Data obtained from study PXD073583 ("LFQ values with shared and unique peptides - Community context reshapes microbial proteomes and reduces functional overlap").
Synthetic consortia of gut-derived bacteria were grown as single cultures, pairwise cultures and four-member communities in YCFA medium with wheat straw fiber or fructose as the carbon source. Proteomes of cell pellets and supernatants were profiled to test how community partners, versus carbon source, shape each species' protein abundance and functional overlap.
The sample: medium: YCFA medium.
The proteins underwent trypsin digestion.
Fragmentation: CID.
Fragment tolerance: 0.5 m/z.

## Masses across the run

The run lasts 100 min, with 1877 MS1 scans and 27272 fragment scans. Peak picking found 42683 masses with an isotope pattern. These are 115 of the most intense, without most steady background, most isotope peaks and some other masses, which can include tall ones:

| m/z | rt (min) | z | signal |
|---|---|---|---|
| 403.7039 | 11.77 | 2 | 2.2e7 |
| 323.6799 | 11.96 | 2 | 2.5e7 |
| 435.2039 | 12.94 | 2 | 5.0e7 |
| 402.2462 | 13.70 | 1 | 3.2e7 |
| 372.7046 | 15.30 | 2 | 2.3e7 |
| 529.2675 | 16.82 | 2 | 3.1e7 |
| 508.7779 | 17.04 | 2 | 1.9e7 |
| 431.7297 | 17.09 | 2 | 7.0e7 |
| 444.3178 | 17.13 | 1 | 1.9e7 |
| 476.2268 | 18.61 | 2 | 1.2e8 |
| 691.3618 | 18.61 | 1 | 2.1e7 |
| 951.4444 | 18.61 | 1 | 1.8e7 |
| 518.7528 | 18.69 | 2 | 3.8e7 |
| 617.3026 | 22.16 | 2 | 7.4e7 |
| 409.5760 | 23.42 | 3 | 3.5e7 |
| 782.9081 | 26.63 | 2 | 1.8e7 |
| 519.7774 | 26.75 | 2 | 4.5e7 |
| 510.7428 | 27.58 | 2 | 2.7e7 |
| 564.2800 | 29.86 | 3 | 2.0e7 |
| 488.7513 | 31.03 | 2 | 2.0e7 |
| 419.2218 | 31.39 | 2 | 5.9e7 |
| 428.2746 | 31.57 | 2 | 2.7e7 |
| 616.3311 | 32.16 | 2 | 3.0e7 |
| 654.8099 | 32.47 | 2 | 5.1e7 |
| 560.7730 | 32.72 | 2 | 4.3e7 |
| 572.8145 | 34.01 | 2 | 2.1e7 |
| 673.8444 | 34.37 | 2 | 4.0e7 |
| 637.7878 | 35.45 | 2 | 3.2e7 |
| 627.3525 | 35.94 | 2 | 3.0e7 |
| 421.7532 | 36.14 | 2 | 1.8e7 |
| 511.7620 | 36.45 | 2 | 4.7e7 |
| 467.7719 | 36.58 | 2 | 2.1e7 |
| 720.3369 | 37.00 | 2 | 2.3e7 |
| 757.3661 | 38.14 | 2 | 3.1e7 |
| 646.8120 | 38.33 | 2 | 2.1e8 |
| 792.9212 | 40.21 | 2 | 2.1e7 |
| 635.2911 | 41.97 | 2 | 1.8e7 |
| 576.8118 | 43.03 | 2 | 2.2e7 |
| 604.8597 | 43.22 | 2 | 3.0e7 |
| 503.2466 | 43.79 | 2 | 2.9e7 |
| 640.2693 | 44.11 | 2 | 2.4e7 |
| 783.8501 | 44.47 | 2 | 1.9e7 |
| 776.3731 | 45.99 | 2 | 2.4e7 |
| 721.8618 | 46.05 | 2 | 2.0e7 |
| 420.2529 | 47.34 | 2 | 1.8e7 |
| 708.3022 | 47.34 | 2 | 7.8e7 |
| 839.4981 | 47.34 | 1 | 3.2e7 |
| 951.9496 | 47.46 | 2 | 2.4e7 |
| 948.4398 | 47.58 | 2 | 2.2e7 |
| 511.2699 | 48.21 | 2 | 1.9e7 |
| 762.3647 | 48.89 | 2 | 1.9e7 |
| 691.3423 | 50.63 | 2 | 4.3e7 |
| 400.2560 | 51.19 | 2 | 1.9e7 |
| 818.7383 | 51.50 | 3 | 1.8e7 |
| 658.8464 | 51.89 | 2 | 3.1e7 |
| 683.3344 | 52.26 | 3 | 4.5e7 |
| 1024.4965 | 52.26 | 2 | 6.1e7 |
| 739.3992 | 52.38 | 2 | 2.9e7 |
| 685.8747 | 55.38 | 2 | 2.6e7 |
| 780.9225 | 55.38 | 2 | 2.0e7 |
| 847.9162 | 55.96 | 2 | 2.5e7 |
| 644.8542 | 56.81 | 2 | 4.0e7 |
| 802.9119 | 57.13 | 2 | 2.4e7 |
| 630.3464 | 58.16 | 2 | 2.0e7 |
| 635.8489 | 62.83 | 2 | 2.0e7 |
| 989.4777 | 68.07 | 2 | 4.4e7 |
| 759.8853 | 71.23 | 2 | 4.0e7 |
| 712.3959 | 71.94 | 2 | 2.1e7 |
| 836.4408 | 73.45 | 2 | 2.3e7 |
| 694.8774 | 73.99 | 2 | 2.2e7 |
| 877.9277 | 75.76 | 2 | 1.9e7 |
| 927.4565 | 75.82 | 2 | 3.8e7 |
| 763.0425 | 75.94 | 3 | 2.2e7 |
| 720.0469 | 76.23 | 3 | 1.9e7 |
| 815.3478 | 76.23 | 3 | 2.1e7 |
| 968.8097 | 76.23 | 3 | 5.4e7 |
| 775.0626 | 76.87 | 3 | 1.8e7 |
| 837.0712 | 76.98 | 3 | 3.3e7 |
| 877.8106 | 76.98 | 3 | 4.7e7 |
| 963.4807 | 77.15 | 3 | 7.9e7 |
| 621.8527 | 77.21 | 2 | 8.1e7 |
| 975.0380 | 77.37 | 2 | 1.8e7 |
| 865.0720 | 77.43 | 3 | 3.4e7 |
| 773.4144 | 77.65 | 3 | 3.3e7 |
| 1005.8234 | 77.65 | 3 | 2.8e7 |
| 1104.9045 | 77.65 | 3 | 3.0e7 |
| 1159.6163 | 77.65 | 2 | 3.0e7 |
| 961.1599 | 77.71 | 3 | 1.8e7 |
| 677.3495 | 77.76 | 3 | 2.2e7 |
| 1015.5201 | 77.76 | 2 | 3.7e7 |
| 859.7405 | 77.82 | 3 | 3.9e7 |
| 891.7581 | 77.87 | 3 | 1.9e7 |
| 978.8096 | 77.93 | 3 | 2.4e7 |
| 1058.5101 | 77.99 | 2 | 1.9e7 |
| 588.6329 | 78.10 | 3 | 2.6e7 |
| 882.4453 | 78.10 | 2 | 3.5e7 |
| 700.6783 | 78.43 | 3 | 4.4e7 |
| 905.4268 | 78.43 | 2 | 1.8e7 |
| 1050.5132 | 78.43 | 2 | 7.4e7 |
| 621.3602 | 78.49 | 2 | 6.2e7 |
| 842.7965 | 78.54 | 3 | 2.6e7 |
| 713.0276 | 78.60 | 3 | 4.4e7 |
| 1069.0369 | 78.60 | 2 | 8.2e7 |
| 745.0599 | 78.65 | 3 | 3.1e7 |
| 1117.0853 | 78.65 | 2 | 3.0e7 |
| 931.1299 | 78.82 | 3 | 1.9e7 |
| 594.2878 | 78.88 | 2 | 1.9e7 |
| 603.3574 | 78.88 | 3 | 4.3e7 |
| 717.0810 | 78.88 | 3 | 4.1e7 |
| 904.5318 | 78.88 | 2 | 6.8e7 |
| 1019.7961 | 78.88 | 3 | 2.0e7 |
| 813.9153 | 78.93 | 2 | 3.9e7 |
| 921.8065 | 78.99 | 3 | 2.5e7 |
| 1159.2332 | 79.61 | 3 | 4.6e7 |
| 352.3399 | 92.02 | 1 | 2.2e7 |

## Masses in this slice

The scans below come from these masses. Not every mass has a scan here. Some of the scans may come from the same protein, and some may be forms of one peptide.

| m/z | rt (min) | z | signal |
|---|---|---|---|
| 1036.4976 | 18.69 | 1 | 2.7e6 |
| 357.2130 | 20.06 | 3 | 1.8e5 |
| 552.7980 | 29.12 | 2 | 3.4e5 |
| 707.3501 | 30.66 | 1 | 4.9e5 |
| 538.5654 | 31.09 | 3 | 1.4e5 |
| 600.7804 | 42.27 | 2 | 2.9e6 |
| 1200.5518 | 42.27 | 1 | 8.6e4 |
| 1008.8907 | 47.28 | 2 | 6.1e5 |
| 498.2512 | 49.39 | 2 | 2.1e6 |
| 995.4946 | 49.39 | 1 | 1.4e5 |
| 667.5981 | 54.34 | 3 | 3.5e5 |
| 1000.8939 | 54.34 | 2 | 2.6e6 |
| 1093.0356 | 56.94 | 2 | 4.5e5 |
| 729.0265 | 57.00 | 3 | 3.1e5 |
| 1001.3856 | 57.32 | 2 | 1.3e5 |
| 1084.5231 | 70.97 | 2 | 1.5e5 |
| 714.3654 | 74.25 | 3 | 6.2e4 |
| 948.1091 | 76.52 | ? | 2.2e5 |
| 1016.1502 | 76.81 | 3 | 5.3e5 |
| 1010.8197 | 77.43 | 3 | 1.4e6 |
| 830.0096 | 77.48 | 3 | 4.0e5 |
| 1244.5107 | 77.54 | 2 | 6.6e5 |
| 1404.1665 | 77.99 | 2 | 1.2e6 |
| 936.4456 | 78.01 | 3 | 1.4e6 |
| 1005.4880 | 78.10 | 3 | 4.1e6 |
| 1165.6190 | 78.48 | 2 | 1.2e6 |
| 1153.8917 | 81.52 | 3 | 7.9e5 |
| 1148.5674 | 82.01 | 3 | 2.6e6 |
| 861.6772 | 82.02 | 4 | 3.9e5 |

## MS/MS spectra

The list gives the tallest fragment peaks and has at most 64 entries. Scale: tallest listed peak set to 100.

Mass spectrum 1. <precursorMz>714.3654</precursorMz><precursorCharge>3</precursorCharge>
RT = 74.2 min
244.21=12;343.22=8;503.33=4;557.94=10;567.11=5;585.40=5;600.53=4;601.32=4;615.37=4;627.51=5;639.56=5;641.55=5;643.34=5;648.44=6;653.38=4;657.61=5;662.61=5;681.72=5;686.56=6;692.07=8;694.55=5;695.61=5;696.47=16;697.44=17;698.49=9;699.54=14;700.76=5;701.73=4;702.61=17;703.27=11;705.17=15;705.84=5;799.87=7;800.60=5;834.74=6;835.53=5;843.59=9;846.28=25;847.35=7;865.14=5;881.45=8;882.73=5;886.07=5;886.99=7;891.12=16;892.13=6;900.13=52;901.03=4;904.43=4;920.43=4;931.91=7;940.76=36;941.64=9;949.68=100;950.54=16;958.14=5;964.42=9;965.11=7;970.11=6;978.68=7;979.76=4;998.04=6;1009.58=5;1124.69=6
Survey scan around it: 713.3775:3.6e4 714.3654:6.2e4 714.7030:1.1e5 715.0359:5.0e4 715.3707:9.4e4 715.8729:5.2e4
Fragment matches: 244.21 is y2 +PK | 343.22 is y3 +V | 585.40 is y5 +EI | 699.54 is y6 +N | 846.28 is y7 +F | 1009.58 is y8 +Y | 1124.69 is y9 +D | 904.43 is b8 | 843.59 is b14++ | 900.13 is b15++ +I | 949.68 is b16++ +V | 557.94 is b10-H2O++ | 891.12 is b15-H2O++ | 940.76 is b16-H2O++
Best match: QINKFDTGLDYFNEIVPK
Estimated confidence: confident, 99%
From: ABC-type glycerol-3-phosphate transport system, substrate-binding protein (SAMN02745229_00490, A0A1M5T5D0, Butyrivibrio fibrisolvens)

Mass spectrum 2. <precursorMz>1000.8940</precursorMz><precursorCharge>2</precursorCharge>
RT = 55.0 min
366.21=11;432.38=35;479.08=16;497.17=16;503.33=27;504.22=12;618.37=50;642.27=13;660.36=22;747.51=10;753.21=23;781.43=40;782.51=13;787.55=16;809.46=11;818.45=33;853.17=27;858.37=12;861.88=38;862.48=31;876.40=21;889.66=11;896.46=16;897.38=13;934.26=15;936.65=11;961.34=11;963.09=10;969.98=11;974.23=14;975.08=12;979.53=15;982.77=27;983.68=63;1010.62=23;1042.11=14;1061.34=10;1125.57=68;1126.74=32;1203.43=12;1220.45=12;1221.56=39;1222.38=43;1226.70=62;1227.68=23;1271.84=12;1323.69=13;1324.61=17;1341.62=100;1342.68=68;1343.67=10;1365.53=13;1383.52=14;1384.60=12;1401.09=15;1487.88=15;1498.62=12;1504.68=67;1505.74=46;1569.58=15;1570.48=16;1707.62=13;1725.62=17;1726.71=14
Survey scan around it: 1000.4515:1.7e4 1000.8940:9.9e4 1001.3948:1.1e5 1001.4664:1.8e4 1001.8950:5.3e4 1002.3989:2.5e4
Fragment matches: 432.38 is y4 | 503.33 is y5 +A | 618.37 is y6 +D | 781.43 is y7 +Y | 896.46 is y8 +D | 1010.62 is y9 +N | 1125.57 is y10 +D | 1226.70 is y11 +T | 1341.62 is y12 +D | 1504.68 is y13 +Y | 818.45 is y14++ +M | 861.88 is y15++ +S | 366.21 is b3 +DYS | 497.17 is b4 +M | 660.36 is b5 +Y | 876.40 is b7 +DT | 1220.45 is b10 +DND | 1383.52 is b11 +Y | 1498.62 is b12 +D | 1569.58 is b13 +A | 1725.62 is b15 +GV | 1324.61 is y12-NH3 | 642.27 is b5-H2O | 858.37 is b7-H2O | 1203.43 is b10-NH3 | 1365.53 is b11-H2O | 1707.62 is b15-H2O | 504.22 is y5 13C | 782.51 is y7 13C | 1126.74 is y10 13C | 1227.68 is y11 13C | 1342.68 is y12 13C | 1384.60 is b11 13C | 1505.74 is y13 13C | 1570.48 is b13 13C | 1726.71 is b15 13C
Best match: DYSMYDTDNDYDAGVTR
Estimated confidence: confident, 99%
From: ABC-type glycerol-3-phosphate transport system, substrate-binding protein (SAMN02745229_00490, A0A1M5T5D0, Butyrivibrio fibrisolvens)

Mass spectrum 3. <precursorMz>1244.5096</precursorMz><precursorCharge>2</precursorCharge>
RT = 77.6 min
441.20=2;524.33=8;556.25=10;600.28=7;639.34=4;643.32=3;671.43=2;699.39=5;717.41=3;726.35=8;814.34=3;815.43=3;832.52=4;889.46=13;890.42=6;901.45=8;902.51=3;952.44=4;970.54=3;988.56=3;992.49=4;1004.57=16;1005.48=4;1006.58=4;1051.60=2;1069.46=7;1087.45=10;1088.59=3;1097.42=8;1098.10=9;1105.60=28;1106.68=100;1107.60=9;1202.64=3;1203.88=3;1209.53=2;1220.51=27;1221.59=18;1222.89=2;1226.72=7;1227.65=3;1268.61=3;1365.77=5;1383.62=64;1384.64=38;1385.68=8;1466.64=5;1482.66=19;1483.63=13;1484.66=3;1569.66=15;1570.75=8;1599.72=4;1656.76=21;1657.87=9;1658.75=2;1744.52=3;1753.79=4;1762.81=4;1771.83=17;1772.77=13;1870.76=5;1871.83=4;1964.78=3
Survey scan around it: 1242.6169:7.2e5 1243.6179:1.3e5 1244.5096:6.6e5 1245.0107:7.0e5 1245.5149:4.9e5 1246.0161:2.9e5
Fragment matches: 524.33 is y3 +YWR | 639.34 is y4 +D | 726.35 is y5 +S | 889.46 is y6 +Y | 1004.57 is y7 +D | 1220.51 is y9 +DT | 1383.62 is y10 +Y | 1482.66 is y11 +V | 1569.66 is y12 +S | 1656.76 is y13 +S | 1771.83 is y14 +D | 1870.76 is y15 +V | 1106.68 is y18++ +PDE | 717.41 is b6 | 832.52 is b7 +D | 1268.61 is b11 | 1484.66 is b13 +DT | 1599.72 is b14 +D | 1762.81 is b15 +Y | 1964.78 is b17 +SD | 1202.64 is y9-H2O | 1753.79 is y14-H2O | 600.28 is b5-H2O | 699.39 is b6-H2O | 814.34 is b7-H2O | 901.45 is b8-H2O | 988.56 is b9-H2O | 1466.64 is b13-H2O | 1087.45 is b10-H2O or y8-H2O | 1105.60 is y8 or b10 | 890.42 is y6 13C | 902.51 is b8-H2O 13C | 1005.48 is y7 13C | 1221.59 is y9 13C | 1384.64 is y10 13C | 1483.63 is y11 13C | 1570.75 is y12 13C | 1657.87 is y13 13C | 1772.77 is y14 13C | 1871.83 is y15 13C
Best match: EFPDEVDSSVYDTDYSDYWR
Estimated confidence: confident, 99%
From: ABC-type glycerol-3-phosphate transport system, substrate-binding protein (SAMN02745229_00490, A0A1M5T5D0, Butyrivibrio fibrisolvens)

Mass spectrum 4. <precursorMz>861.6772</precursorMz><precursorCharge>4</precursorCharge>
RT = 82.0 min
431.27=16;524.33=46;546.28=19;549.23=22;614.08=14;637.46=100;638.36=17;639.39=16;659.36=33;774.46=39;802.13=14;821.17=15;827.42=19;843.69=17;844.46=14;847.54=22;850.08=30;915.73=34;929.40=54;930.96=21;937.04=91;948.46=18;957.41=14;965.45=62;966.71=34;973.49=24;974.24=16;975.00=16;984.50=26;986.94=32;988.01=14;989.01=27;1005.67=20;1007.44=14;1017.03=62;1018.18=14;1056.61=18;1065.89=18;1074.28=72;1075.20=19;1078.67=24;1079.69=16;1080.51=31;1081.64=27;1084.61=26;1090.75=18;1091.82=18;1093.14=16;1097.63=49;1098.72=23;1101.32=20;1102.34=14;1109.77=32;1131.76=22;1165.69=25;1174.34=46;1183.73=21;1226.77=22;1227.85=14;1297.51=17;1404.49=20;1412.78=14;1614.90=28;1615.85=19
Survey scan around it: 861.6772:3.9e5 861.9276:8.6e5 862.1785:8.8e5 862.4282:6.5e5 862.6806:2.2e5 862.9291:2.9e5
Fragment matches: 524.33 is y4 | 637.46 is y5 +I | 965.45 is y8 +TNI | 1078.67 is y9 +L | 802.13 is y13++ | 915.73 is y15++ +IN | 1074.28 is y18++ +DSD | 1109.77 is y19++ +A | 1174.34 is y20++ +E | 431.27 is b4 | 546.28 is b5 +D | 659.36 is b6 +L | 774.46 is b7 +D | 984.50 is b9 +PL | 1097.63 is b10 +I | 1226.77 is b11 +E | 1412.78 is b13 +AD | 1614.90 is b15 +SD | 986.94 is b18++ +INM | 1183.73 is b21++ +DDY | 1404.49 is b25++ | 847.54 is y7-NH3 | 948.46 is y8-NH3 | 1093.14 is b20-H2O++ | 638.36 is y5 13C | 1098.72 is b10 13C | 1227.85 is b11 13C | 1615.85 is b15 13C
Best match: GLFLDLDPLIEADSDINMDDYLTNIIDSFR
Estimated confidence: probable, 90%
From: ABC-type glycerol-3-phosphate transport system, substrate-binding protein (SAMN02745229_00490, A0A1M5T5D0, Butyrivibrio fibrisolvens)

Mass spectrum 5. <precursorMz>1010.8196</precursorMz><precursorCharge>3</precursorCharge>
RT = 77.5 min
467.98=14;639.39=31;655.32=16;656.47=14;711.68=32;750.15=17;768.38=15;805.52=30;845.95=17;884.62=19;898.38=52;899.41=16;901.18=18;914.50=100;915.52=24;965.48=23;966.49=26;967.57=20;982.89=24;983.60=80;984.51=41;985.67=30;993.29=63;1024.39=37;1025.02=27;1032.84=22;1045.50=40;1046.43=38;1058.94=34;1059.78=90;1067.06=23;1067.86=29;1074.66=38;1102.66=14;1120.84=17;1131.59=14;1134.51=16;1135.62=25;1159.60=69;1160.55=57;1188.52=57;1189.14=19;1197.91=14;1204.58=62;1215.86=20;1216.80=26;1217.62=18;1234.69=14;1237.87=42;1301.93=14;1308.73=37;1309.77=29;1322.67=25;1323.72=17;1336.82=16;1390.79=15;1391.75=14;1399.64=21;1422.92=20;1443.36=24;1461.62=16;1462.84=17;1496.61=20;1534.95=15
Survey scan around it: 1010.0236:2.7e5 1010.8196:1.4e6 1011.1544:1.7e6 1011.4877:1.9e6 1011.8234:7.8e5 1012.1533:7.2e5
Fragment matches: 898.38 is y8 | 1045.50 is y9 +M[Oxidation] | 1322.67 is y11 +YN | 1496.61 is y13 +SS | 805.52 is y14++ +L | 1024.39 is y18++ | 1188.52 is y22++ | 1237.87 is y23++ +V | 884.62 is b9 | 983.60 is b10 +V | 1308.73 is b13 +PDI | 711.68 is b14++ +I | 1534.95 is b15 +L | 1067.06 is b20++ | 639.39 is b6-NH3 | 965.48 is b10-H2O | 1159.60 is y10 or y21++ | 899.41 is y8 13C | 984.51 is b10 13C | 1309.77 is b13 13C | 1323.72 is y11 13C
Best match: LNTDIVGGNVPDIILSSYNM[Oxidation]PMDSYASK
Estimated confidence: possible, 45%
Next best: LNTDIVGGNVPDIILSSYNMPM[Oxidation]DSYASK, possible, 40%
From: ABC-type glycerol-3-phosphate transport system, substrate-binding protein (SAMN02745229_00490, A0A1M5T5D0, Butyrivibrio fibrisolvens)

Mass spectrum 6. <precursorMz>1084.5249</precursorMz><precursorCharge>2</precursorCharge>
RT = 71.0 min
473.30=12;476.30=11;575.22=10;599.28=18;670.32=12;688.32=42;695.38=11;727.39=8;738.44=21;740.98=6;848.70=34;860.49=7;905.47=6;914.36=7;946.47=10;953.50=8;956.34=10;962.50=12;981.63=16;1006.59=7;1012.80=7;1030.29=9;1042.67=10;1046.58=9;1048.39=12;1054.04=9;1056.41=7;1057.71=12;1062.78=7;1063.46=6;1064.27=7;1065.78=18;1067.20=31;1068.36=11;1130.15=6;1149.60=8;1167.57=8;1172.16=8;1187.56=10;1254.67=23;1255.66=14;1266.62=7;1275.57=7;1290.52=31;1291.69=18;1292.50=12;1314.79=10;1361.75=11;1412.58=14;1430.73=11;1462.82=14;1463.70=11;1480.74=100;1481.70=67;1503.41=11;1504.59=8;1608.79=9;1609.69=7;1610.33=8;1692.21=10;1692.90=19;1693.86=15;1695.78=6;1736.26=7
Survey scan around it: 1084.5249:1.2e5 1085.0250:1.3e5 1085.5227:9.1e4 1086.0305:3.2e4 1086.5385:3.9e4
Fragment matches: 476.30 is y4 | 738.44 is y6 +YV | 981.63 is y9 +GSV | 1167.57 is y11 +GE | 1254.67 is y12 +S | 1480.74 is y14 +PE | 740.98 is y14++ | 1608.79 is y16 +GA | 1695.78 is y17 +S | 848.70 is y17++ | 473.30 is b4 | 688.32 is b7 +SGA | 914.36 is b9 +PE | 1187.56 is b12 +SGE | 1430.73 is b15 +GSV | 1692.90 is b17 +YV | 1149.60 is y11-H2O | 1462.82 is y14-H2O | 946.47 is y19-H2O++ | 599.28 is b6-H2O | 670.32 is b7-H2O | 1412.58 is b15-H2O | 1255.66 is y12 13C | 1481.70 is y14 13C | 1609.69 is y16 13C | 1693.86 is b17 13C
Best match: [Gln->pyro-Glu]-QFTISGAPESGEGSVYVSEIK
Estimated confidence: probable, 90%
From: ABC-type glycerol-3-phosphate transport system, substrate-binding protein (SAMN02745229_00490, A0A1M5T5D0, Butyrivibrio fibrisolvens)

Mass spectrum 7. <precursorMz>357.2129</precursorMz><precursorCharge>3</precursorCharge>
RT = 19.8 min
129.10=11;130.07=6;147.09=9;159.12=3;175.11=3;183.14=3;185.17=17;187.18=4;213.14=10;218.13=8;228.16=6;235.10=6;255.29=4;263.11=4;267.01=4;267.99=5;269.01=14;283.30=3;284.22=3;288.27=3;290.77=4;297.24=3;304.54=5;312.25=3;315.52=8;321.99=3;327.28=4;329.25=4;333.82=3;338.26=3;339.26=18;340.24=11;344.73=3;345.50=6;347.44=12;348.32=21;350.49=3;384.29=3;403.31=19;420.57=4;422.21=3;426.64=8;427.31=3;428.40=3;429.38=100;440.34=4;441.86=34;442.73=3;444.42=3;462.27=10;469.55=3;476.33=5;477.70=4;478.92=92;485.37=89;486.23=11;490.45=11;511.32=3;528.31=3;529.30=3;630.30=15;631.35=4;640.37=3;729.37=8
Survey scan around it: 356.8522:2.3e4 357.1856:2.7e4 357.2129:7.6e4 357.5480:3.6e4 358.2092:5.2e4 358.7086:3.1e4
Fragment matches: 147.09 is y1 +K | 218.13 is y2 +A | 630.30 is y6 | 729.37 is y7 +V | 429.38 is y8++ +K | 478.92 is y9++ +V | 213.14 is b2 +IV | 440.34 is b4 +KV | 269.01 is b5++ +P | 129.10 is y1-H2O | 185.17 is a2 | 462.27 is y4 or b9++ | 631.35 is y6 13C
Best match: IVKVPADEAK
Estimated confidence: confident, 99%
From: ABC-type glycerol-3-phosphate transport system, substrate-binding protein (SAMN02745229_00490, A0A1M5T5D0, Butyrivibrio fibrisolvens)

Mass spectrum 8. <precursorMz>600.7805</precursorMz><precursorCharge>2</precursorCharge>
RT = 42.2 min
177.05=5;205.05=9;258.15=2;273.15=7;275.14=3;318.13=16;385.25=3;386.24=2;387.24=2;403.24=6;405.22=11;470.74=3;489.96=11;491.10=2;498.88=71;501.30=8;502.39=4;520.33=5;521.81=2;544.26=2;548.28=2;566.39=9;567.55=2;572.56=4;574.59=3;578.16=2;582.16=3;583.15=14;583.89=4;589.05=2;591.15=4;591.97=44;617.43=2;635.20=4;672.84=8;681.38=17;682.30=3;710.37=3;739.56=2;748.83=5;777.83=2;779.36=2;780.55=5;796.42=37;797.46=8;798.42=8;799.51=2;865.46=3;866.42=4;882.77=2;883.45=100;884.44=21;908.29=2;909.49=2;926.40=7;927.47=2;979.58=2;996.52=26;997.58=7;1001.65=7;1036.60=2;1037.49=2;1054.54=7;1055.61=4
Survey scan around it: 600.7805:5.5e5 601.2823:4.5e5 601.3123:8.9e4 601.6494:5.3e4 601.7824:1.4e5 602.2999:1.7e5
Fragment matches: 275.14 is y2 +QK | 403.24 is y3 +Q | 566.39 is y4 +Y | 681.38 is y5 +D | 796.42 is y6 +D | 883.45 is y7 +S | 996.52 is y8 +L | 498.88 is y8++ | 205.05 is b2 +GF | 318.13 is b3 +L | 405.22 is b4 +S | 520.33 is b5 +D | 635.20 is b6 +D | 798.42 is b7 +Y | 926.40 is b8 +Q | 1054.54 is b9 +Q | 258.15 is y2-NH3 | 385.25 is y3-H2O | 779.36 is y6-NH3 | 865.46 is y7-H2O | 866.42 is y7-NH3 | 979.58 is y8-NH3 | 489.96 is y8-H2O++ | 387.24 is b4-H2O | 1037.49 is b9-NH3 | 591.97 is precursor-H2O++ | 567.55 is y4 13C | 682.30 is y5 13C | 797.46 is y6 13C | 799.51 is b7 13C | 884.44 is y7 13C | 927.47 is b8 13C | 997.58 is y8 13C | 1055.61 is b9 13C
Best match: GFLSDDYQQK
Estimated confidence: confident, 99%
From: ABC-type glycerol-3-phosphate transport system, substrate-binding protein (SAMN02745229_00490, A0A1M5T5D0, Butyrivibrio fibrisolvens)

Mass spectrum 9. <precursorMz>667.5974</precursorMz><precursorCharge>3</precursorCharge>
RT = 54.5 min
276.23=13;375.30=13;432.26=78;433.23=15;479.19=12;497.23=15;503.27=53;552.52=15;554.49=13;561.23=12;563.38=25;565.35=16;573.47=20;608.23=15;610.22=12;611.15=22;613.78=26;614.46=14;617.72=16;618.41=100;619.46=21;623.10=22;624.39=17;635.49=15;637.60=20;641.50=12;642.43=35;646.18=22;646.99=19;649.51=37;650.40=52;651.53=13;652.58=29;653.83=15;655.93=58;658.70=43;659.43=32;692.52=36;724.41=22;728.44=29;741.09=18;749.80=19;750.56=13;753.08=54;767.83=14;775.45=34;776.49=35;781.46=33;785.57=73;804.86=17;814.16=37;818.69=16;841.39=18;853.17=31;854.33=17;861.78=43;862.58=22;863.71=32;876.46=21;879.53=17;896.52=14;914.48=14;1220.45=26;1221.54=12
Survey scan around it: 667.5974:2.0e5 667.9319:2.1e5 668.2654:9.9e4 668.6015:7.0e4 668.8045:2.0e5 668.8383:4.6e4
Same neutral mass as scan 2, in a different charge state and at about the same time. Shared peaks include scan 2's b10, y4, y5, y6, y7, y8, y14++ and y15++.
Fragment matches: 276.23 is y2 +TR | 375.30 is y3 +V | 432.26 is y4 +G | 503.27 is y5 +A | 618.41 is y6 +D | 781.46 is y7 +Y | 896.52 is y8 +D | 563.38 is y10++ +DN | 613.78 is y11++ +T | 753.08 is y13++ +YD | 818.69 is y14++ +M | 861.78 is y15++ +S | 497.23 is b4 | 775.45 is b6 +YD | 876.46 is b7 +T | 1220.45 is b10 +DND | 692.52 is b11++ +Y | 749.80 is b12++ +D | 785.57 is b13++ +A | 814.16 is b14++ +G | 863.71 is b15++ +V | 479.19 is b4-H2O | 776.49 is b13-H2O++ | 804.86 is b14-H2O++ | 433.23 is y4 13C | 619.46 is y6 13C | 1221.54 is b10 13C
Best match: DYSMYDTDNDYDAGVTR
Estimated confidence: confident, 99%
From: ABC-type glycerol-3-phosphate transport system, substrate-binding protein (SAMN02745229_00490, A0A1M5T5D0, Butyrivibrio fibrisolvens)

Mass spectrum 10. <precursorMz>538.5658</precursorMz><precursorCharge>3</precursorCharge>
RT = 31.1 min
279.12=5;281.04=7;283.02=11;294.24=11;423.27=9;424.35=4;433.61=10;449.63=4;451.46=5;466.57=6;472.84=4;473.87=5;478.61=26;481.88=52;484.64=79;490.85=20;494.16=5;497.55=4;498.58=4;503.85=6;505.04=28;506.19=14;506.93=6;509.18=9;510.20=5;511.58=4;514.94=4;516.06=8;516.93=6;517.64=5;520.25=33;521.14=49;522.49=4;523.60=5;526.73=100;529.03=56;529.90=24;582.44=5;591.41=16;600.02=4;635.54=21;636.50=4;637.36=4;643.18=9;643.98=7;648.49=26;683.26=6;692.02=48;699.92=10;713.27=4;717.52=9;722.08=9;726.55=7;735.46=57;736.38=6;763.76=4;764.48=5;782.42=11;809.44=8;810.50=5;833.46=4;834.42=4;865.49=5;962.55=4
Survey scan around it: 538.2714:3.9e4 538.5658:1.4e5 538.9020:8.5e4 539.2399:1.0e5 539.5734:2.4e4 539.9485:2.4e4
Fragment matches: 526.73 is y8++ | 591.41 is y9++ +E | 648.49 is y10++ +N | 692.02 is y11++ +S | 735.46 is y12++ +S | 490.85 is y12+++
Best match: SGSSNEADYDHIYR
Estimated confidence: confident, 99%
From: ABC-type glycerol-3-phosphate transport system, substrate-binding protein (SAMN02745229_00490, A0A1M5T5D0, Butyrivibrio fibrisolvens)

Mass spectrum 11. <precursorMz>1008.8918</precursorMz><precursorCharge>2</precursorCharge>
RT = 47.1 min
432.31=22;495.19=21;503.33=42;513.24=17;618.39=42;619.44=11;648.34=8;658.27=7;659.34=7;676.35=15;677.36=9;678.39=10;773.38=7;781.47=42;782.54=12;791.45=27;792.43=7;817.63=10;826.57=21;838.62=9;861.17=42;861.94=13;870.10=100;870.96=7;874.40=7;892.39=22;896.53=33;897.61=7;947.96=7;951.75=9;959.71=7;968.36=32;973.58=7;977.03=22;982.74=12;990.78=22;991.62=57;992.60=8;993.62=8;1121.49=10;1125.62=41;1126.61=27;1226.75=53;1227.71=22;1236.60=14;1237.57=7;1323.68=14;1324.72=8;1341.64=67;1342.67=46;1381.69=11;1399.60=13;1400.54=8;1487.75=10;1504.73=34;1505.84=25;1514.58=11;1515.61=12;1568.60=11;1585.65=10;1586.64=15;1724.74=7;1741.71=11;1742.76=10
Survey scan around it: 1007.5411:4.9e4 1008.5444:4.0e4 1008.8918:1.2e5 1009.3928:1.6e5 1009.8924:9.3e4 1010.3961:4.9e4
Against scan 2, the neutral mass is about 16.00 Da heavier. Recurring here: that scan's y5, y6, y7, y8, y10, y11, y12 and y13. Moved by the same mass: that scan's b4 to 513.24, b5 to 676.35, b7 to 892.39, b10 to 1236.60, b11 to 1399.60.
Fragment matches: 432.31 is y4 | 503.33 is y5 +A | 618.39 is y6 +D | 781.47 is y7 +Y | 896.53 is y8 +D | 1125.62 is y10 +DN | 1226.75 is y11 +T | 1341.64 is y12 +D | 1504.73 is y13 +Y | 826.57 is y14++ +M[Oxidation] | 870.10 is y15++ +S | 951.75 is y16++ +Y | 513.24 is b4 | 676.35 is b5 +Y | 791.45 is b6 +D | 892.39 is b7 +T | 1121.49 is b9 +DN | 1236.60 is b10 +D | 1399.60 is b11 +Y | 1514.58 is b12 +D | 1585.65 is b13 +A | 1741.71 is b15 +GV | 1323.68 is y12-H2O | 1487.75 is y13-NH3 | 817.63 is y14-H2O++ | 861.17 is y15-H2O++ | 495.19 is b4-H2O | 658.27 is b5-H2O | 773.38 is b6-H2O | 874.40 is b7-H2O | 1568.60 is b13-NH3 | 1724.74 is b15-NH3 | 648.34 is a5 | 619.44 is y6 13C | 782.54 is y7 13C | 792.43 is b6 13C | 897.61 is y8 13C | 1126.61 is y10 13C | 1227.71 is y11 13C | 1237.57 is b10 13C | 1324.72 is y12-H2O 13C | 1342.67 is y12 13C | 1400.54 is b11 13C | 1505.84 is y13 13C | 1515.61 is b12 13C | 1742.76 is b15 13C
Best match: DYSM[Oxidation]YDTDNDYDAGVTR
Estimated confidence: confident, 99%
From: ABC-type glycerol-3-phosphate transport system, substrate-binding protein (SAMN02745229_00490, A0A1M5T5D0, Butyrivibrio fibrisolvens)

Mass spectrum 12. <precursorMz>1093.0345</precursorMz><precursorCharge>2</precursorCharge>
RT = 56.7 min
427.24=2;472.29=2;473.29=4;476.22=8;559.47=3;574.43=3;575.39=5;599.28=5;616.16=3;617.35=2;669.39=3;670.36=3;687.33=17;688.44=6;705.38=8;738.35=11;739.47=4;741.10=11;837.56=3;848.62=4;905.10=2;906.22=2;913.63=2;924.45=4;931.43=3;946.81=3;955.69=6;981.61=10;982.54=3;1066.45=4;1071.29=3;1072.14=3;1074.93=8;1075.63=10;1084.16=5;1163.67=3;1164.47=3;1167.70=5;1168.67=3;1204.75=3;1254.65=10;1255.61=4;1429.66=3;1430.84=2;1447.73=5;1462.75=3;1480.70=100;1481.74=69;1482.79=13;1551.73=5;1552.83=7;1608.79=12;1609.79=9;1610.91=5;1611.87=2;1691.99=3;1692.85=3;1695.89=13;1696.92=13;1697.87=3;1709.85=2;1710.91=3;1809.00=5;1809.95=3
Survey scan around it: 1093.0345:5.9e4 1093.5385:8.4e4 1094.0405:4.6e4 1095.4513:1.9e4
Against scan 6, the neutral mass is about 17.02 Da heavier. The peaks in common include that scan's y9, y11, y12, y14, y14++, y16, y17 and y17++. Shifted by that mass: that scan's b7 to 705.38, b9 to 931.43, b15 to 1447.73, b17 to 1709.85.
Fragment matches: 476.22 is y4 | 575.39 is y5 +V | 738.35 is y6 +Y | 837.56 is y7 +V | 924.45 is y8 +S | 981.61 is y9 +G | 1167.70 is y11 +GE | 1254.65 is y12 +S | 1480.70 is y14 +PE | 741.10 is y14++ | 1551.73 is y15 +A | 1608.79 is y16 +G | 1695.89 is y17 +S | 848.62 is y17++ | 1809.00 is y18 +I | 905.10 is y18++ | 955.69 is y19++ +T | 705.38 is b7 | 931.43 is b9 +PE | 1075.63 is b11 +SG | 1447.73 is b15 | 1709.85 is b17 +YV | 1462.75 is y14-H2O | 472.29 is b4-H2O | 473.29 is b4-NH3 | 559.47 is b5-H2O | 687.33 is b7-H2O | 913.63 is b9-H2O | 1429.66 is b15-H2O | 1084.16 is precursor-H2O++ | 739.47 is y6 13C | 982.54 is y9 13C | 1168.67 is y11 13C | 1255.61 is y12 13C | 1430.84 is b15-H2O 13C | 1481.74 is y14 13C | 1609.79 is y16 13C | 1696.92 is y17 13C | 1710.91 is b17 13C | 1809.95 is y18 13C
Best match: QFTISGAPESGEGSVYVSEIK
Estimated confidence: confident, 99%
From: ABC-type glycerol-3-phosphate transport system, substrate-binding protein (SAMN02745229_00490, A0A1M5T5D0, Butyrivibrio fibrisolvens)

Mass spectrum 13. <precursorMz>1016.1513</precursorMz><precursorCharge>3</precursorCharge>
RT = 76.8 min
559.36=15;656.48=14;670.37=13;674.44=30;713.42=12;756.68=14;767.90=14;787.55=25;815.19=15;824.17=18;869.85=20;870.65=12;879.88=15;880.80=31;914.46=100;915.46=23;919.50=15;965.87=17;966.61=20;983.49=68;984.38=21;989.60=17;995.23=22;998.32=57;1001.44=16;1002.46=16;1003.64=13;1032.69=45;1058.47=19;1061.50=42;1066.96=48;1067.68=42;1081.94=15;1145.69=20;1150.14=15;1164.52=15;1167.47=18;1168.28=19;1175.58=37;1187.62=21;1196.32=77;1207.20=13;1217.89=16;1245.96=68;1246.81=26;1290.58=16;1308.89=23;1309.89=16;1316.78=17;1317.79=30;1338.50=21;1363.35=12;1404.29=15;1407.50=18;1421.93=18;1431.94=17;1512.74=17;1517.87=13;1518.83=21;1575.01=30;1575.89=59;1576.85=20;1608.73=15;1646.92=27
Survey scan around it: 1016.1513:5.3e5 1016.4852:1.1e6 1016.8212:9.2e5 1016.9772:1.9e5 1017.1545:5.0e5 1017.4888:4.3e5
Fragment matches: 670.37 is y6 | 914.46 is y8 +PM[Oxidation] | 1061.50 is y9 +M[Oxidation] | 1175.58 is y10 +N | 1338.50 is y11 +Y | 1512.74 is y13 +SS | 869.85 is y15++ +IL | 1032.69 is y18++ +PDI | 1081.94 is y19++ +V | 1196.32 is y22++ +GGN | 1245.96 is y23++ +V | 656.48 is b6 | 713.42 is b7 +G | 983.49 is b10 +GNV | 1308.89 is b13 +PDI | 1421.93 is b14 +I | 767.90 is b15++ +L | 1066.96 is b20++ | 966.61 is b10-NH3 | 1290.58 is b24++ or b13-H2O | 1407.50 is b26++ or y12-H2O | 915.46 is y8 13C | 984.38 is b10 13C | 1309.89 is b13 13C
Best match: LNTDIVGGNVPDIILSSYNM[Oxidation]PM[Oxidation]DSYASK
Estimated confidence: confident, 99%
From: ABC-type glycerol-3-phosphate transport system, substrate-binding protein (SAMN02745229_00490, A0A1M5T5D0, Butyrivibrio fibrisolvens)

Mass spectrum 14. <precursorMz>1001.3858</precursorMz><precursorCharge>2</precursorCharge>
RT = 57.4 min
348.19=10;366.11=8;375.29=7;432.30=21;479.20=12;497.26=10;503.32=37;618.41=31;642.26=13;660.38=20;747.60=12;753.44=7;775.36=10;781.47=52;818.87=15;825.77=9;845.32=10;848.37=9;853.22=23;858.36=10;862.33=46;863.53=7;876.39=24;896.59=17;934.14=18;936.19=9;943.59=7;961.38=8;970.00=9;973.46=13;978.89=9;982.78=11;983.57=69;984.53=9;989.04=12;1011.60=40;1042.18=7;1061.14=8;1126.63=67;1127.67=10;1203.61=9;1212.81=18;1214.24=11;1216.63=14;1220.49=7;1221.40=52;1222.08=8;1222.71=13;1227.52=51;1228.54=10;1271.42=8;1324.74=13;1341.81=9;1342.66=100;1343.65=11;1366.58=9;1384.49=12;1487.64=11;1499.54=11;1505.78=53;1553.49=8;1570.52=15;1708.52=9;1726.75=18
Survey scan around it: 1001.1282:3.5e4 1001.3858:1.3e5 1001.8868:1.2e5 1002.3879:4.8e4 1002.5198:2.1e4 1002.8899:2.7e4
Relative to scan 2, this peptide measures about 0.98 Da heavier. The peaks in common include that scan's b7, y4, y5, y6, y7, y8, y14++ and y15++.
Fragment matches: 375.29 is y3 +VTR | 432.30 is y4 +G | 503.32 is y5 +A | 618.41 is y6 +D | 781.47 is y7 +Y | 896.59 is y8 +D | 1011.60 is y9 +N[Deamidated] | 1126.63 is y10 +D | 1227.52 is y11 +T | 1342.66 is y12 +D | 1505.78 is y13 +Y | 753.44 is y13++ | 818.87 is y14++ +M | 862.33 is y15++ +S | 366.11 is b3 +DYS | 497.26 is b4 +M | 660.38 is b5 +Y | 775.36 is b6 +D | 876.39 is b7 +T | 1221.40 is b10 +DN[Deamidated]D | 1384.49 is b11 +Y | 1499.54 is b12 +D | 1570.52 is b13 +A | 1726.75 is b15 +GV | 1487.64 is y13-H2O | 348.19 is b3-H2O | 479.20 is b4-H2O | 642.26 is b5-H2O | 858.36 is b7-H2O | 973.46 is b8-H2O | 1203.61 is b10-H2O | 1366.58 is b11-H2O | 1553.49 is b13-NH3 | 848.37 is a7 | 1127.67 is y10 13C | 1228.54 is y11 13C | 1343.65 is y12 13C
Best match: DYSMYDTDN[Deamidated]DYDAGVTR
Estimated confidence: confident, 99%
From: ABC-type glycerol-3-phosphate transport system, substrate-binding protein (SAMN02745229_00490, A0A1M5T5D0, Butyrivibrio fibrisolvens)

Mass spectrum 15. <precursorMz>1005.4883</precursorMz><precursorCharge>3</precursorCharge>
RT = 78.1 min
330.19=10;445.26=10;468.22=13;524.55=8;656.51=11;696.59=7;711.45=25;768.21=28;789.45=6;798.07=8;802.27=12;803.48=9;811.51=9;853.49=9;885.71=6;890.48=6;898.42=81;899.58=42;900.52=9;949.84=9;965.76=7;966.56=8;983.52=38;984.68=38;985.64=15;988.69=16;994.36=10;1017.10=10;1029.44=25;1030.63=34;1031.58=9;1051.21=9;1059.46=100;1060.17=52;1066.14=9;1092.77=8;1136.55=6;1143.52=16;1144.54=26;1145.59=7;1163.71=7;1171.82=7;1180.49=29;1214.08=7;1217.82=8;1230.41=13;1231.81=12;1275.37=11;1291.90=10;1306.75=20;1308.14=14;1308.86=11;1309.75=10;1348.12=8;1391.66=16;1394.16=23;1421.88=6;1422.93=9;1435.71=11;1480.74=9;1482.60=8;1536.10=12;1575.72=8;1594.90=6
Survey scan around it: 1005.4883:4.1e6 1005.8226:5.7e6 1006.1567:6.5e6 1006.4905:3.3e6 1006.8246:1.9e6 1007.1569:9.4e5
Against scan 13, the neutral mass is about 31.99 Da lighter. Shared peaks include that scan's b6, b10, b14 and b15++. Moved by the same mass, divided by the ion's charge: scan 13's y9 to 1029.44, y10 to 1143.52, y13 to 1480.74, y19++ to 1066.14, y22++ to 1180.49.
Fragment matches: 468.22 is y4 | 898.42 is y8 | 1029.44 is y9 +M | 1143.52 is y10 +N | 1480.74 is y13 +SSY | 1066.14 is y19++ | 1180.49 is y22++ +GGN | 1394.16 is y26++ | 656.51 is b6 | 983.52 is b10 | 1421.88 is b14 | 711.45 is b14++ | 768.21 is b15++ +L | 811.51 is b16++ +S | 1059.46 is b20++ | 1575.72 is y14-H2O | 966.56 is b10-NH3 | 984.68 is b19-H2O++ | 899.58 is y8 13C
Best match: LNTDIVGGNVPDIILSSYNMPMDSYASK
Estimated confidence: probable, 90%
From: ABC-type glycerol-3-phosphate transport system, substrate-binding protein (SAMN02745229_00490, A0A1M5T5D0, Butyrivibrio fibrisolvens)

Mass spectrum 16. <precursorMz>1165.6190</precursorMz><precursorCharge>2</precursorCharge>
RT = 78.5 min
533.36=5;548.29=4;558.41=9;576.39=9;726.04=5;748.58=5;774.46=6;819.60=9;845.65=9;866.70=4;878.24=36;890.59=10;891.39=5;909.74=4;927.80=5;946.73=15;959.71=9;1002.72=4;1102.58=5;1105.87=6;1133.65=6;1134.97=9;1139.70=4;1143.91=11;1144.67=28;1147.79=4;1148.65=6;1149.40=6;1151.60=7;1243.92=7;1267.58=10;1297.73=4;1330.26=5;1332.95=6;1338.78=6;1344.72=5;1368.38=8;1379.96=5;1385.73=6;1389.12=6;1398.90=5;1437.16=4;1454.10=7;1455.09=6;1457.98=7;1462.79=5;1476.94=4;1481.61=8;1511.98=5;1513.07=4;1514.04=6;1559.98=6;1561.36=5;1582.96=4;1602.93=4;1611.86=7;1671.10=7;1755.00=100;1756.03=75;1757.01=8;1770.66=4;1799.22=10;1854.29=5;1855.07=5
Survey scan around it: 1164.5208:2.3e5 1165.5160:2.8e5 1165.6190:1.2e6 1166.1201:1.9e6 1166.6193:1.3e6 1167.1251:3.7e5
Fragment matches: 748.58 is y8 | 819.60 is y9 +A | 890.59 is y10 +A | 1267.58 is y13 +YTI | 1755.00 is y18 | 878.24 is y18++ | 1511.98 is b14 | 946.73 is b9-H2O | 558.41 is b5-H2O or y6-H2O | 576.39 is y6 or b5 | 1513.07 is b14 13C | 1756.03 is y18 13C
Best match: LYSLVPGFSVYTIAAATSDLGGK
Estimated confidence: probable, 90%
From: ABC-type glycerol-3-phosphate transport system, substrate-binding protein (SAMN02745229_00490, A0A1M5T5D0, Butyrivibrio fibrisolvens)

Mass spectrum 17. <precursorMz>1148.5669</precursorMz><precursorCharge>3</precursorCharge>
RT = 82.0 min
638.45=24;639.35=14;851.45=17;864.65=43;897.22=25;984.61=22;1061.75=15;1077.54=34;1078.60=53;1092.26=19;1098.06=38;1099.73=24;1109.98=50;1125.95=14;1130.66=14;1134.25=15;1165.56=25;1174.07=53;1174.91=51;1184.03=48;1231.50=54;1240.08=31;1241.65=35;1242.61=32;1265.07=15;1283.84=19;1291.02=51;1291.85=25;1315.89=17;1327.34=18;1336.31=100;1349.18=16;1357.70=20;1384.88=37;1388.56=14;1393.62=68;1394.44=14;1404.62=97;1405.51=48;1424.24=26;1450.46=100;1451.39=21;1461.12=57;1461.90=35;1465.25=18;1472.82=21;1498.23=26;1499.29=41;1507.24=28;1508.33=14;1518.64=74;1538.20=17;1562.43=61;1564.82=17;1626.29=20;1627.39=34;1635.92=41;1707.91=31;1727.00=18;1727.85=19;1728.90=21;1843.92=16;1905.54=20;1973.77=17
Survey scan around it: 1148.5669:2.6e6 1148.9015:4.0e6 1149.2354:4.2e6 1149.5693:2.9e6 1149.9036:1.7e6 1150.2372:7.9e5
The same neutral mass as scan 4, at another charge and at about the same time. Shared peaks include that scan's b9, b21++, b25++, y9, y19++ and y20++.
Fragment matches: 1078.60 is y9 | 1241.65 is y10 +Y | 1109.98 is y19++ | 1174.07 is y20++ +E | 1393.62 is y24++ | 1507.24 is y26++ +DL | 984.61 is b9 | 1184.03 is b21++ | 1240.08 is b22++ +L | 1291.02 is b23++ +T | 1404.62 is b25++ +NI | 1461.12 is b26++ +I | 1518.64 is b27++ +D | 1498.23 is y26-H2O++ | 1626.29 is b29-H2O++ | 864.65 is b16++ or y7 | 1242.61 is y10 13C
Best match: GLFLDLDPLIEADSDINMDDYLTNIIDSFR
Estimated confidence: probable, 90%
From: ABC-type glycerol-3-phosphate transport system, substrate-binding protein (SAMN02745229_00490, A0A1M5T5D0, Butyrivibrio fibrisolvens)

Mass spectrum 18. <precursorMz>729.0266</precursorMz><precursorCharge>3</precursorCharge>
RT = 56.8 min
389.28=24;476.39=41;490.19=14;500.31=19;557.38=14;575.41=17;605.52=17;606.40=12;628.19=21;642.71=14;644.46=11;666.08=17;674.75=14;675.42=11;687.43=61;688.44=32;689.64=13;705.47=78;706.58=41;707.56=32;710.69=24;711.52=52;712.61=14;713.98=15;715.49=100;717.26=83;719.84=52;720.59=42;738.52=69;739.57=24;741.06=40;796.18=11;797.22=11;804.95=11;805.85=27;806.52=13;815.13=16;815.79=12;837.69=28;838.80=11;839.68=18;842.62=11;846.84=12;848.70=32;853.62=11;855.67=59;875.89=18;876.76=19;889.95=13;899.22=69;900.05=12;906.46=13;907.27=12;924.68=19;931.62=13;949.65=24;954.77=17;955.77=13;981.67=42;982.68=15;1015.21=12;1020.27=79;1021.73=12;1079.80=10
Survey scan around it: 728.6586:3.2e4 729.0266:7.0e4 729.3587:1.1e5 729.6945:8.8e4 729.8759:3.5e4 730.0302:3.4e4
Same neutral mass as scan 12, at another charge and at about the same time. Recurring here: that scan's y4, y5, y6, y7, y8, y9, y14++ and y17++.
Fragment matches: 389.28 is y3 +EIK | 476.39 is y4 +S | 575.41 is y5 +V | 738.52 is y6 +Y | 837.69 is y7 +V | 924.68 is y8 +S | 981.67 is y9 +G | 628.19 is y12++ +SGE | 741.06 is y14++ +PE | 804.95 is y16++ +GA | 848.70 is y17++ +S | 705.47 is b7 | 931.62 is b9 +PE | 855.67 is b17++ | 899.22 is b18++ +S | 1020.27 is b20++ +EI | 557.38 is y5-H2O | 687.43 is b7-H2O | 666.08 is b14-H2O++ | 715.49 is b15-H2O++ | 688.44 is b7-H2O 13C | 706.58 is b7 13C | 739.57 is y6 13C | 838.80 is y7 13C | 982.68 is y9 13C
Best match: QFTISGAPESGEGSVYVSEIK
Estimated confidence: confident, 99%
From: ABC-type glycerol-3-phosphate transport system, substrate-binding protein (SAMN02745229_00490, A0A1M5T5D0, Butyrivibrio fibrisolvens)

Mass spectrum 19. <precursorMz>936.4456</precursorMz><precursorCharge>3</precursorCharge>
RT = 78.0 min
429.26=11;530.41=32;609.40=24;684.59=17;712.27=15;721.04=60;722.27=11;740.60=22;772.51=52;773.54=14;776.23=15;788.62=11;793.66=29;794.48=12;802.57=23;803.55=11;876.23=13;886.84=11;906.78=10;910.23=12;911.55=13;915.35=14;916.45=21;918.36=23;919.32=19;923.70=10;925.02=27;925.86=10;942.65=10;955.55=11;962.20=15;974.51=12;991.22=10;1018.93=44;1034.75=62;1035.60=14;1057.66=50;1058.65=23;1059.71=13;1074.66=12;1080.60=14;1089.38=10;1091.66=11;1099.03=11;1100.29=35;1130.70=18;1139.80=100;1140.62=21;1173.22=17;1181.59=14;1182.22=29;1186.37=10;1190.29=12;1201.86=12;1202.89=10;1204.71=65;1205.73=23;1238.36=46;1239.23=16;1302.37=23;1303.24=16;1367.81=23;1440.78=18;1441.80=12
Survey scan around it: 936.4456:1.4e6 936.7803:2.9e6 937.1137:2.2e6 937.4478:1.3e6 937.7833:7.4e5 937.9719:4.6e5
Fragment matches: 609.40 is y5 | 772.51 is y6 +Y | 942.65 is y8 +GL | 1057.66 is y9 +D | 1204.71 is y10 +F | 1367.81 is y11 +Y | 684.59 is y11++ | 991.22 is y17++ | 1034.75 is y18++ +S | 1139.80 is y20++ +PL | 1190.29 is y21++ +T | 429.26 is b3 +LWE | 530.41 is b4 +T | 740.60 is b6 +PL | 955.55 is b8 +SQ | 1440.78 is b13 | 721.04 is b13++ | 802.57 is b14++ +Y | 876.23 is b15++ +F | 962.20 is b17++ +DG | 1018.93 is b18++ +L | 1100.29 is b19++ +Y | 1238.36 is b21++ +YI | 793.66 is b14-H2O++ | 773.54 is y6 13C | 1058.65 is y9 13C | 1205.73 is y10 13C | 1441.80 is b13 13C
Best match: LWETPLSQNGENAYFDGLYYIEGK
Estimated confidence: probable, 90%
From: ABC-type glycerol-3-phosphate transport system, substrate-binding protein (SAMN02745229_00490, A0A1M5T5D0, Butyrivibrio fibrisolvens)

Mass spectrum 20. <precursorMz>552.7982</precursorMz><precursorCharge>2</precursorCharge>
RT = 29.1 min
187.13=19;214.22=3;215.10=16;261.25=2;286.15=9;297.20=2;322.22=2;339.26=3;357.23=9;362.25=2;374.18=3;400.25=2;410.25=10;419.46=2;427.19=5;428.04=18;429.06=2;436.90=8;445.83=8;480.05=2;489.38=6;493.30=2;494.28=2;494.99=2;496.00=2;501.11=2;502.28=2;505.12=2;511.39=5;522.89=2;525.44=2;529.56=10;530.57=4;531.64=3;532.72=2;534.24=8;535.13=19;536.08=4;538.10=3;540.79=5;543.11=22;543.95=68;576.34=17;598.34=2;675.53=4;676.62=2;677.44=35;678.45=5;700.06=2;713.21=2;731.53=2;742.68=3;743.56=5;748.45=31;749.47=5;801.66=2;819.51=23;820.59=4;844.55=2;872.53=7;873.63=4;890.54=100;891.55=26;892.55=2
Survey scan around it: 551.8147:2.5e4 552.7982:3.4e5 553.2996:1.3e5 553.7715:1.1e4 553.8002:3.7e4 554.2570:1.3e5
Against scan 16, the neutral mass is about 1225.64 Da lighter. Shared peaks include scan 16's y8, y9 and y10. Shifted by that mass: that scan's b14 to 286.15 (b3 here).
Fragment matches: 261.25 is y3 +GGK | 489.38 is y5 +DL | 576.34 is y6 +S | 677.44 is y7 +T | 748.45 is y8 +A | 819.51 is y9 +A | 890.54 is y10 +A | 445.83 is y10++ | 215.10 is b2 +TI | 286.15 is b3 +A | 357.23 is b4 +A | 844.55 is b9 | 872.53 is y10-H2O | 436.90 is y10-H2O++ | 511.39 is b6-H2O | 598.34 is b7-H2O | 187.13 is a2 or y2-NH3 | 410.25 is b5-H2O or y9++ | 543.95 is precursor-H2O++ | 678.45 is y7 13C | 749.47 is y8 13C | 820.59 is y9 13C | 873.63 is y10-H2O 13C | 891.55 is y10 13C
Best match: TIAAATSDLGGK
Estimated confidence: confident, 99%
From: ABC-type glycerol-3-phosphate transport system, substrate-binding protein (SAMN02745229_00490, A0A1M5T5D0, Butyrivibrio fibrisolvens)

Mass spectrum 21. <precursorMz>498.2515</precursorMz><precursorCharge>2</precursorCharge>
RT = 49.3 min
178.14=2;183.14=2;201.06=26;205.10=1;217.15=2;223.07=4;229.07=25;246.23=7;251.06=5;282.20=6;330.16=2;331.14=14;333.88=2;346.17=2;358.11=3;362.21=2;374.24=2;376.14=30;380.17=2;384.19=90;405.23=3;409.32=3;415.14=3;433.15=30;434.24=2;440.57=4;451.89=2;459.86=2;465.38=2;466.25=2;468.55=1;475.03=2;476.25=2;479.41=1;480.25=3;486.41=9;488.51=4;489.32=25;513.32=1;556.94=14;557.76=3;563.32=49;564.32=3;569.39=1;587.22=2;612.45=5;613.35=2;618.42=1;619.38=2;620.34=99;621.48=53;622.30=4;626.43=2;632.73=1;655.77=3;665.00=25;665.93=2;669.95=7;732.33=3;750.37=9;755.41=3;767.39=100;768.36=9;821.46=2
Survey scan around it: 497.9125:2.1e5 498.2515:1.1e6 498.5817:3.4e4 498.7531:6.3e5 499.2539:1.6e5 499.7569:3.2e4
Fragment matches: 246.23 is y2 +AR | 409.32 is y3 +Y | 466.25 is y4 +G | 563.32 is y5 +P | 282.20 is y5++ | 620.34 is y6 +G | 767.39 is y7 +F | 384.19 is y7++ | 229.07 is b2 +DL | 376.14 is b3 +F | 433.15 is b4 +G | 587.22 is b6 +PG | 750.37 is b7 +Y | 358.11 is b3-H2O | 415.14 is b4-H2O | 732.33 is b7-H2O | 201.06 is a2 | 405.23 is a4 | 489.32 is precursor-H2O++ | 434.24 is b4 13C | 564.32 is y5 13C | 621.48 is y6 13C | 768.36 is y7 13C
Best match: DLFGPGYAR
Estimated confidence: confident, 99%
From: ABC-type glycerol-3-phosphate transport system, substrate-binding protein (SAMN02745229_00490, A0A1M5T5D0, Butyrivibrio fibrisolvens)

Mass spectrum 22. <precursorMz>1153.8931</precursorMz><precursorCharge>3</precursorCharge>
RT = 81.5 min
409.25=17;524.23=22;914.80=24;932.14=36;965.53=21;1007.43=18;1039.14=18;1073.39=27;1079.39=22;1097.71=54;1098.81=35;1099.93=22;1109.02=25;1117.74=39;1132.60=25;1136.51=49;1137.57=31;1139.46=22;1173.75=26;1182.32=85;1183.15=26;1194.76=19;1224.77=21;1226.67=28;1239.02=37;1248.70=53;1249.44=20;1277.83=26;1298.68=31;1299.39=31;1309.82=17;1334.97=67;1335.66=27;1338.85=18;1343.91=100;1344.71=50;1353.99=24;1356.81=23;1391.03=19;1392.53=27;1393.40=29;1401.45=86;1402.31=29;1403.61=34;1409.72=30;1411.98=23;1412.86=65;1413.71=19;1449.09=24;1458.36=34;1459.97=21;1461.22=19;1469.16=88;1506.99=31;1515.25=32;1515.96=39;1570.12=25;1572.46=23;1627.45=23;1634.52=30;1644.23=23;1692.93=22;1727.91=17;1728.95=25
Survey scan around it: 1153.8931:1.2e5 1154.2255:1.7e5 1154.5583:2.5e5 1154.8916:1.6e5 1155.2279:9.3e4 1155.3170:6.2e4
Against scan 4, the neutral mass is about 15.98 Da heavier. The peaks in common include scan 4's b10, b11, y4 and y8. Moved by the same mass, divided by the ion's charge: scan 4's b25++ to 1411.98, y19++ to 1117.74, y20++ to 1182.32.
Fragment matches: 409.25 is y3 +SFR | 524.23 is y4 +D | 965.53 is y8 | 1356.81 is y11 +DYL | 1117.74 is y19++ | 1182.32 is y20++ +E | 1343.91 is y23++ +PLI | 1401.45 is y24++ +D | 1515.25 is y26++ +DL | 1097.71 is b10 | 1226.67 is b11 +E | 1727.91 is b16 | 1298.68 is b23++ | 1411.98 is b25++ +NI | 1469.16 is b26++ +I | 1570.12 is b28++ +DS | 1692.93 is y29-H2O++ | 1459.97 is b26-H2O++ | 1634.52 is b29-H2O++ | 1239.02 is y21++ or b22-H2O++ | 1098.81 is b10 13C
Best match: GLFLDLDPLIEADSDINM[Oxidation]DDYLTNIIDSFR
Estimated confidence: probable, 90%
From: ABC-type glycerol-3-phosphate transport system, substrate-binding protein (SAMN02745229_00490, A0A1M5T5D0, Butyrivibrio fibrisolvens)

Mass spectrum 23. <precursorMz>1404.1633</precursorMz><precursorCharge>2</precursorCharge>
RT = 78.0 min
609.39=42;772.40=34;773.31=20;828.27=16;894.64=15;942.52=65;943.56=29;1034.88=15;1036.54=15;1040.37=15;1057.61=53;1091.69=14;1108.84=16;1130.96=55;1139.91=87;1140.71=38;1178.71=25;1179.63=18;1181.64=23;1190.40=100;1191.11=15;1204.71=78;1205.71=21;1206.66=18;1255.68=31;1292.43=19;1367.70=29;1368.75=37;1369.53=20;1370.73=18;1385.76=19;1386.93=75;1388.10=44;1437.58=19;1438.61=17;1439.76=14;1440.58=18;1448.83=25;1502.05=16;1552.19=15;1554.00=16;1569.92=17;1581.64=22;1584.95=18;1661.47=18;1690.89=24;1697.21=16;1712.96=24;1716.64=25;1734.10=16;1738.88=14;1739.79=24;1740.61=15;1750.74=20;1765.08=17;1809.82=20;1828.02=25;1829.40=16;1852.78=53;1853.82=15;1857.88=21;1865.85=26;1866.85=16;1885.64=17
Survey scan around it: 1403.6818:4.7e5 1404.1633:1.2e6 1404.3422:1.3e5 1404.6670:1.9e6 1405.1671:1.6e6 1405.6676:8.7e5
The same neutral mass as scan 19, in a different charge state and at about the same time. The peaks in common include scan 19's y5, y6, y8, y9, y10, y11, y20++ and y21++.
Fragment matches: 609.39 is y5 | 772.40 is y6 +Y | 942.52 is y8 +GL | 1057.61 is y9 +D | 1204.71 is y10 +F | 1367.70 is y11 +Y | 1738.88 is y15 | 1852.78 is y16 +N | 1139.91 is y20++ | 1190.40 is y21++ +T | 1255.68 is b11 | 1440.58 is b13 +NA | 1750.74 is b15 +YF | 1865.85 is b16 +D | 773.31 is y6 13C | 943.56 is y8 13C | 1205.71 is y10 13C | 1853.82 is y16 13C | 1866.85 is b16 13C
Best match: LWETPLSQNGENAYFDGLYYIEGK
Estimated confidence: confident, 99%
From: ABC-type glycerol-3-phosphate transport system, substrate-binding protein (SAMN02745229_00490, A0A1M5T5D0, Butyrivibrio fibrisolvens)

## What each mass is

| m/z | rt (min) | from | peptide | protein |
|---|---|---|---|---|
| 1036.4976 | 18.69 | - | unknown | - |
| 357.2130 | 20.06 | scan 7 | IVKVPADEAK | ABC-type glycerol-3-phosphate transport system, substrate-binding protein (A0A1M5T5D0) |
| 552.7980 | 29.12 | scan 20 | TIAAATSDLGGK | ABC-type glycerol-3-phosphate transport system, substrate-binding protein (A0A1M5T5D0) |
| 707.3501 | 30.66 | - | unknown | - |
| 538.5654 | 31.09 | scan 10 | SGSSNEADYDHIYR | ABC-type glycerol-3-phosphate transport system, substrate-binding protein (A0A1M5T5D0) |
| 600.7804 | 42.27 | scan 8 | GFLSDDYQQK | ABC-type glycerol-3-phosphate transport system, substrate-binding protein (A0A1M5T5D0) |
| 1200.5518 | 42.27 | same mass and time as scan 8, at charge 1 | GFLSDDYQQK | ABC-type glycerol-3-phosphate transport system, substrate-binding protein (A0A1M5T5D0) |
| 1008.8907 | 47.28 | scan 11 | DYSM[Oxidation]YDTDNDYDAGVTR | ABC-type glycerol-3-phosphate transport system, substrate-binding protein (A0A1M5T5D0) |
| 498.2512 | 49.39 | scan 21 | DLFGPGYAR | ABC-type glycerol-3-phosphate transport system, substrate-binding protein (A0A1M5T5D0) |
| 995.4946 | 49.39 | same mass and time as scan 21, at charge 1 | DLFGPGYAR | ABC-type glycerol-3-phosphate transport system, substrate-binding protein (A0A1M5T5D0) |
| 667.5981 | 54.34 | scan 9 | DYSMYDTDNDYDAGVTR | ABC-type glycerol-3-phosphate transport system, substrate-binding protein (A0A1M5T5D0) |
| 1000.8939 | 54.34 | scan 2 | DYSMYDTDNDYDAGVTR | ABC-type glycerol-3-phosphate transport system, substrate-binding protein (A0A1M5T5D0) |
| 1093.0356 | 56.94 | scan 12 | QFTISGAPESGEGSVYVSEIK | ABC-type glycerol-3-phosphate transport system, substrate-binding protein (A0A1M5T5D0) |
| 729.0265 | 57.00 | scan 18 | QFTISGAPESGEGSVYVSEIK | ABC-type glycerol-3-phosphate transport system, substrate-binding protein (A0A1M5T5D0) |
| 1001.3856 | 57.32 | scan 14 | DYSMYDTDN[Deamidated]DYDAGVTR | ABC-type glycerol-3-phosphate transport system, substrate-binding protein (A0A1M5T5D0) |
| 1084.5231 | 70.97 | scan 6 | [Gln->pyro-Glu]-QFTISGAPESGEGSVYVSEIK | ABC-type glycerol-3-phosphate transport system, substrate-binding protein (A0A1M5T5D0) |
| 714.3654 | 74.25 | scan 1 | QINKFDTGLDYFNEIVPK | ABC-type glycerol-3-phosphate transport system, substrate-binding protein (A0A1M5T5D0) |
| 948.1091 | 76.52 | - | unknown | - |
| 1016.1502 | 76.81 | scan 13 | LNTDIVGGNVPDIILSSYNM[Oxidation]PM[Oxidation]DSYASK | ABC-type glycerol-3-phosphate transport system, substrate-binding protein (A0A1M5T5D0) |
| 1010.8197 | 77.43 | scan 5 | LNTDIVGGNVPDIILSSYNM[Oxidation]PMDSYASK (site uncertain) | ABC-type glycerol-3-phosphate transport system, substrate-binding protein (A0A1M5T5D0) |
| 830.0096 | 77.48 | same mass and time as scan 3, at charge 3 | EFPDEVDSSVYDTDYSDYWR | ABC-type glycerol-3-phosphate transport system, substrate-binding protein (A0A1M5T5D0) |
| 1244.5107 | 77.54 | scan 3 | EFPDEVDSSVYDTDYSDYWR | ABC-type glycerol-3-phosphate transport system, substrate-binding protein (A0A1M5T5D0) |
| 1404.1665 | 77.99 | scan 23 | LWETPLSQNGENAYFDGLYYIEGK | ABC-type glycerol-3-phosphate transport system, substrate-binding protein (A0A1M5T5D0) |
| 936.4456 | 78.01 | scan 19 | LWETPLSQNGENAYFDGLYYIEGK | ABC-type glycerol-3-phosphate transport system, substrate-binding protein (A0A1M5T5D0) |
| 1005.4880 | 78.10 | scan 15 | LNTDIVGGNVPDIILSSYNMPMDSYASK | ABC-type glycerol-3-phosphate transport system, substrate-binding protein (A0A1M5T5D0) |
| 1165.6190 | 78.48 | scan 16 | LYSLVPGFSVYTIAAATSDLGGK | ABC-type glycerol-3-phosphate transport system, substrate-binding protein (A0A1M5T5D0) |
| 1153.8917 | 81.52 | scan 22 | GLFLDLDPLIEADSDINM[Oxidation]DDYLTNIIDSFR | ABC-type glycerol-3-phosphate transport system, substrate-binding protein (A0A1M5T5D0) |
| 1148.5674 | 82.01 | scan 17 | GLFLDLDPLIEADSDINMDDYLTNIIDSFR | ABC-type glycerol-3-phosphate transport system, substrate-binding protein (A0A1M5T5D0) |
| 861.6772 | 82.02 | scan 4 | GLFLDLDPLIEADSDINMDDYLTNIIDSFR | ABC-type glycerol-3-phosphate transport system, substrate-binding protein (A0A1M5T5D0) |

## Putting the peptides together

- Scans 1, 2, 3, 4, 5, 6, 7, 8, 9, 10, 11, 12, 13, 14, 15, 16, 17, 18, 19, 20, 21, 22 and 23: 13 peptides of ABC-type glycerol-3-phosphate transport system, substrate-binding protein (SAMN02745229_00490, A0A1M5T5D0, Butyrivibrio fibrisolvens). These scans cover residues 32-45, 99-119, 156-179, 199-216, 328-337, 373-447, 452-474, 495-503, 542-561 and 629-638 of its 753 residues.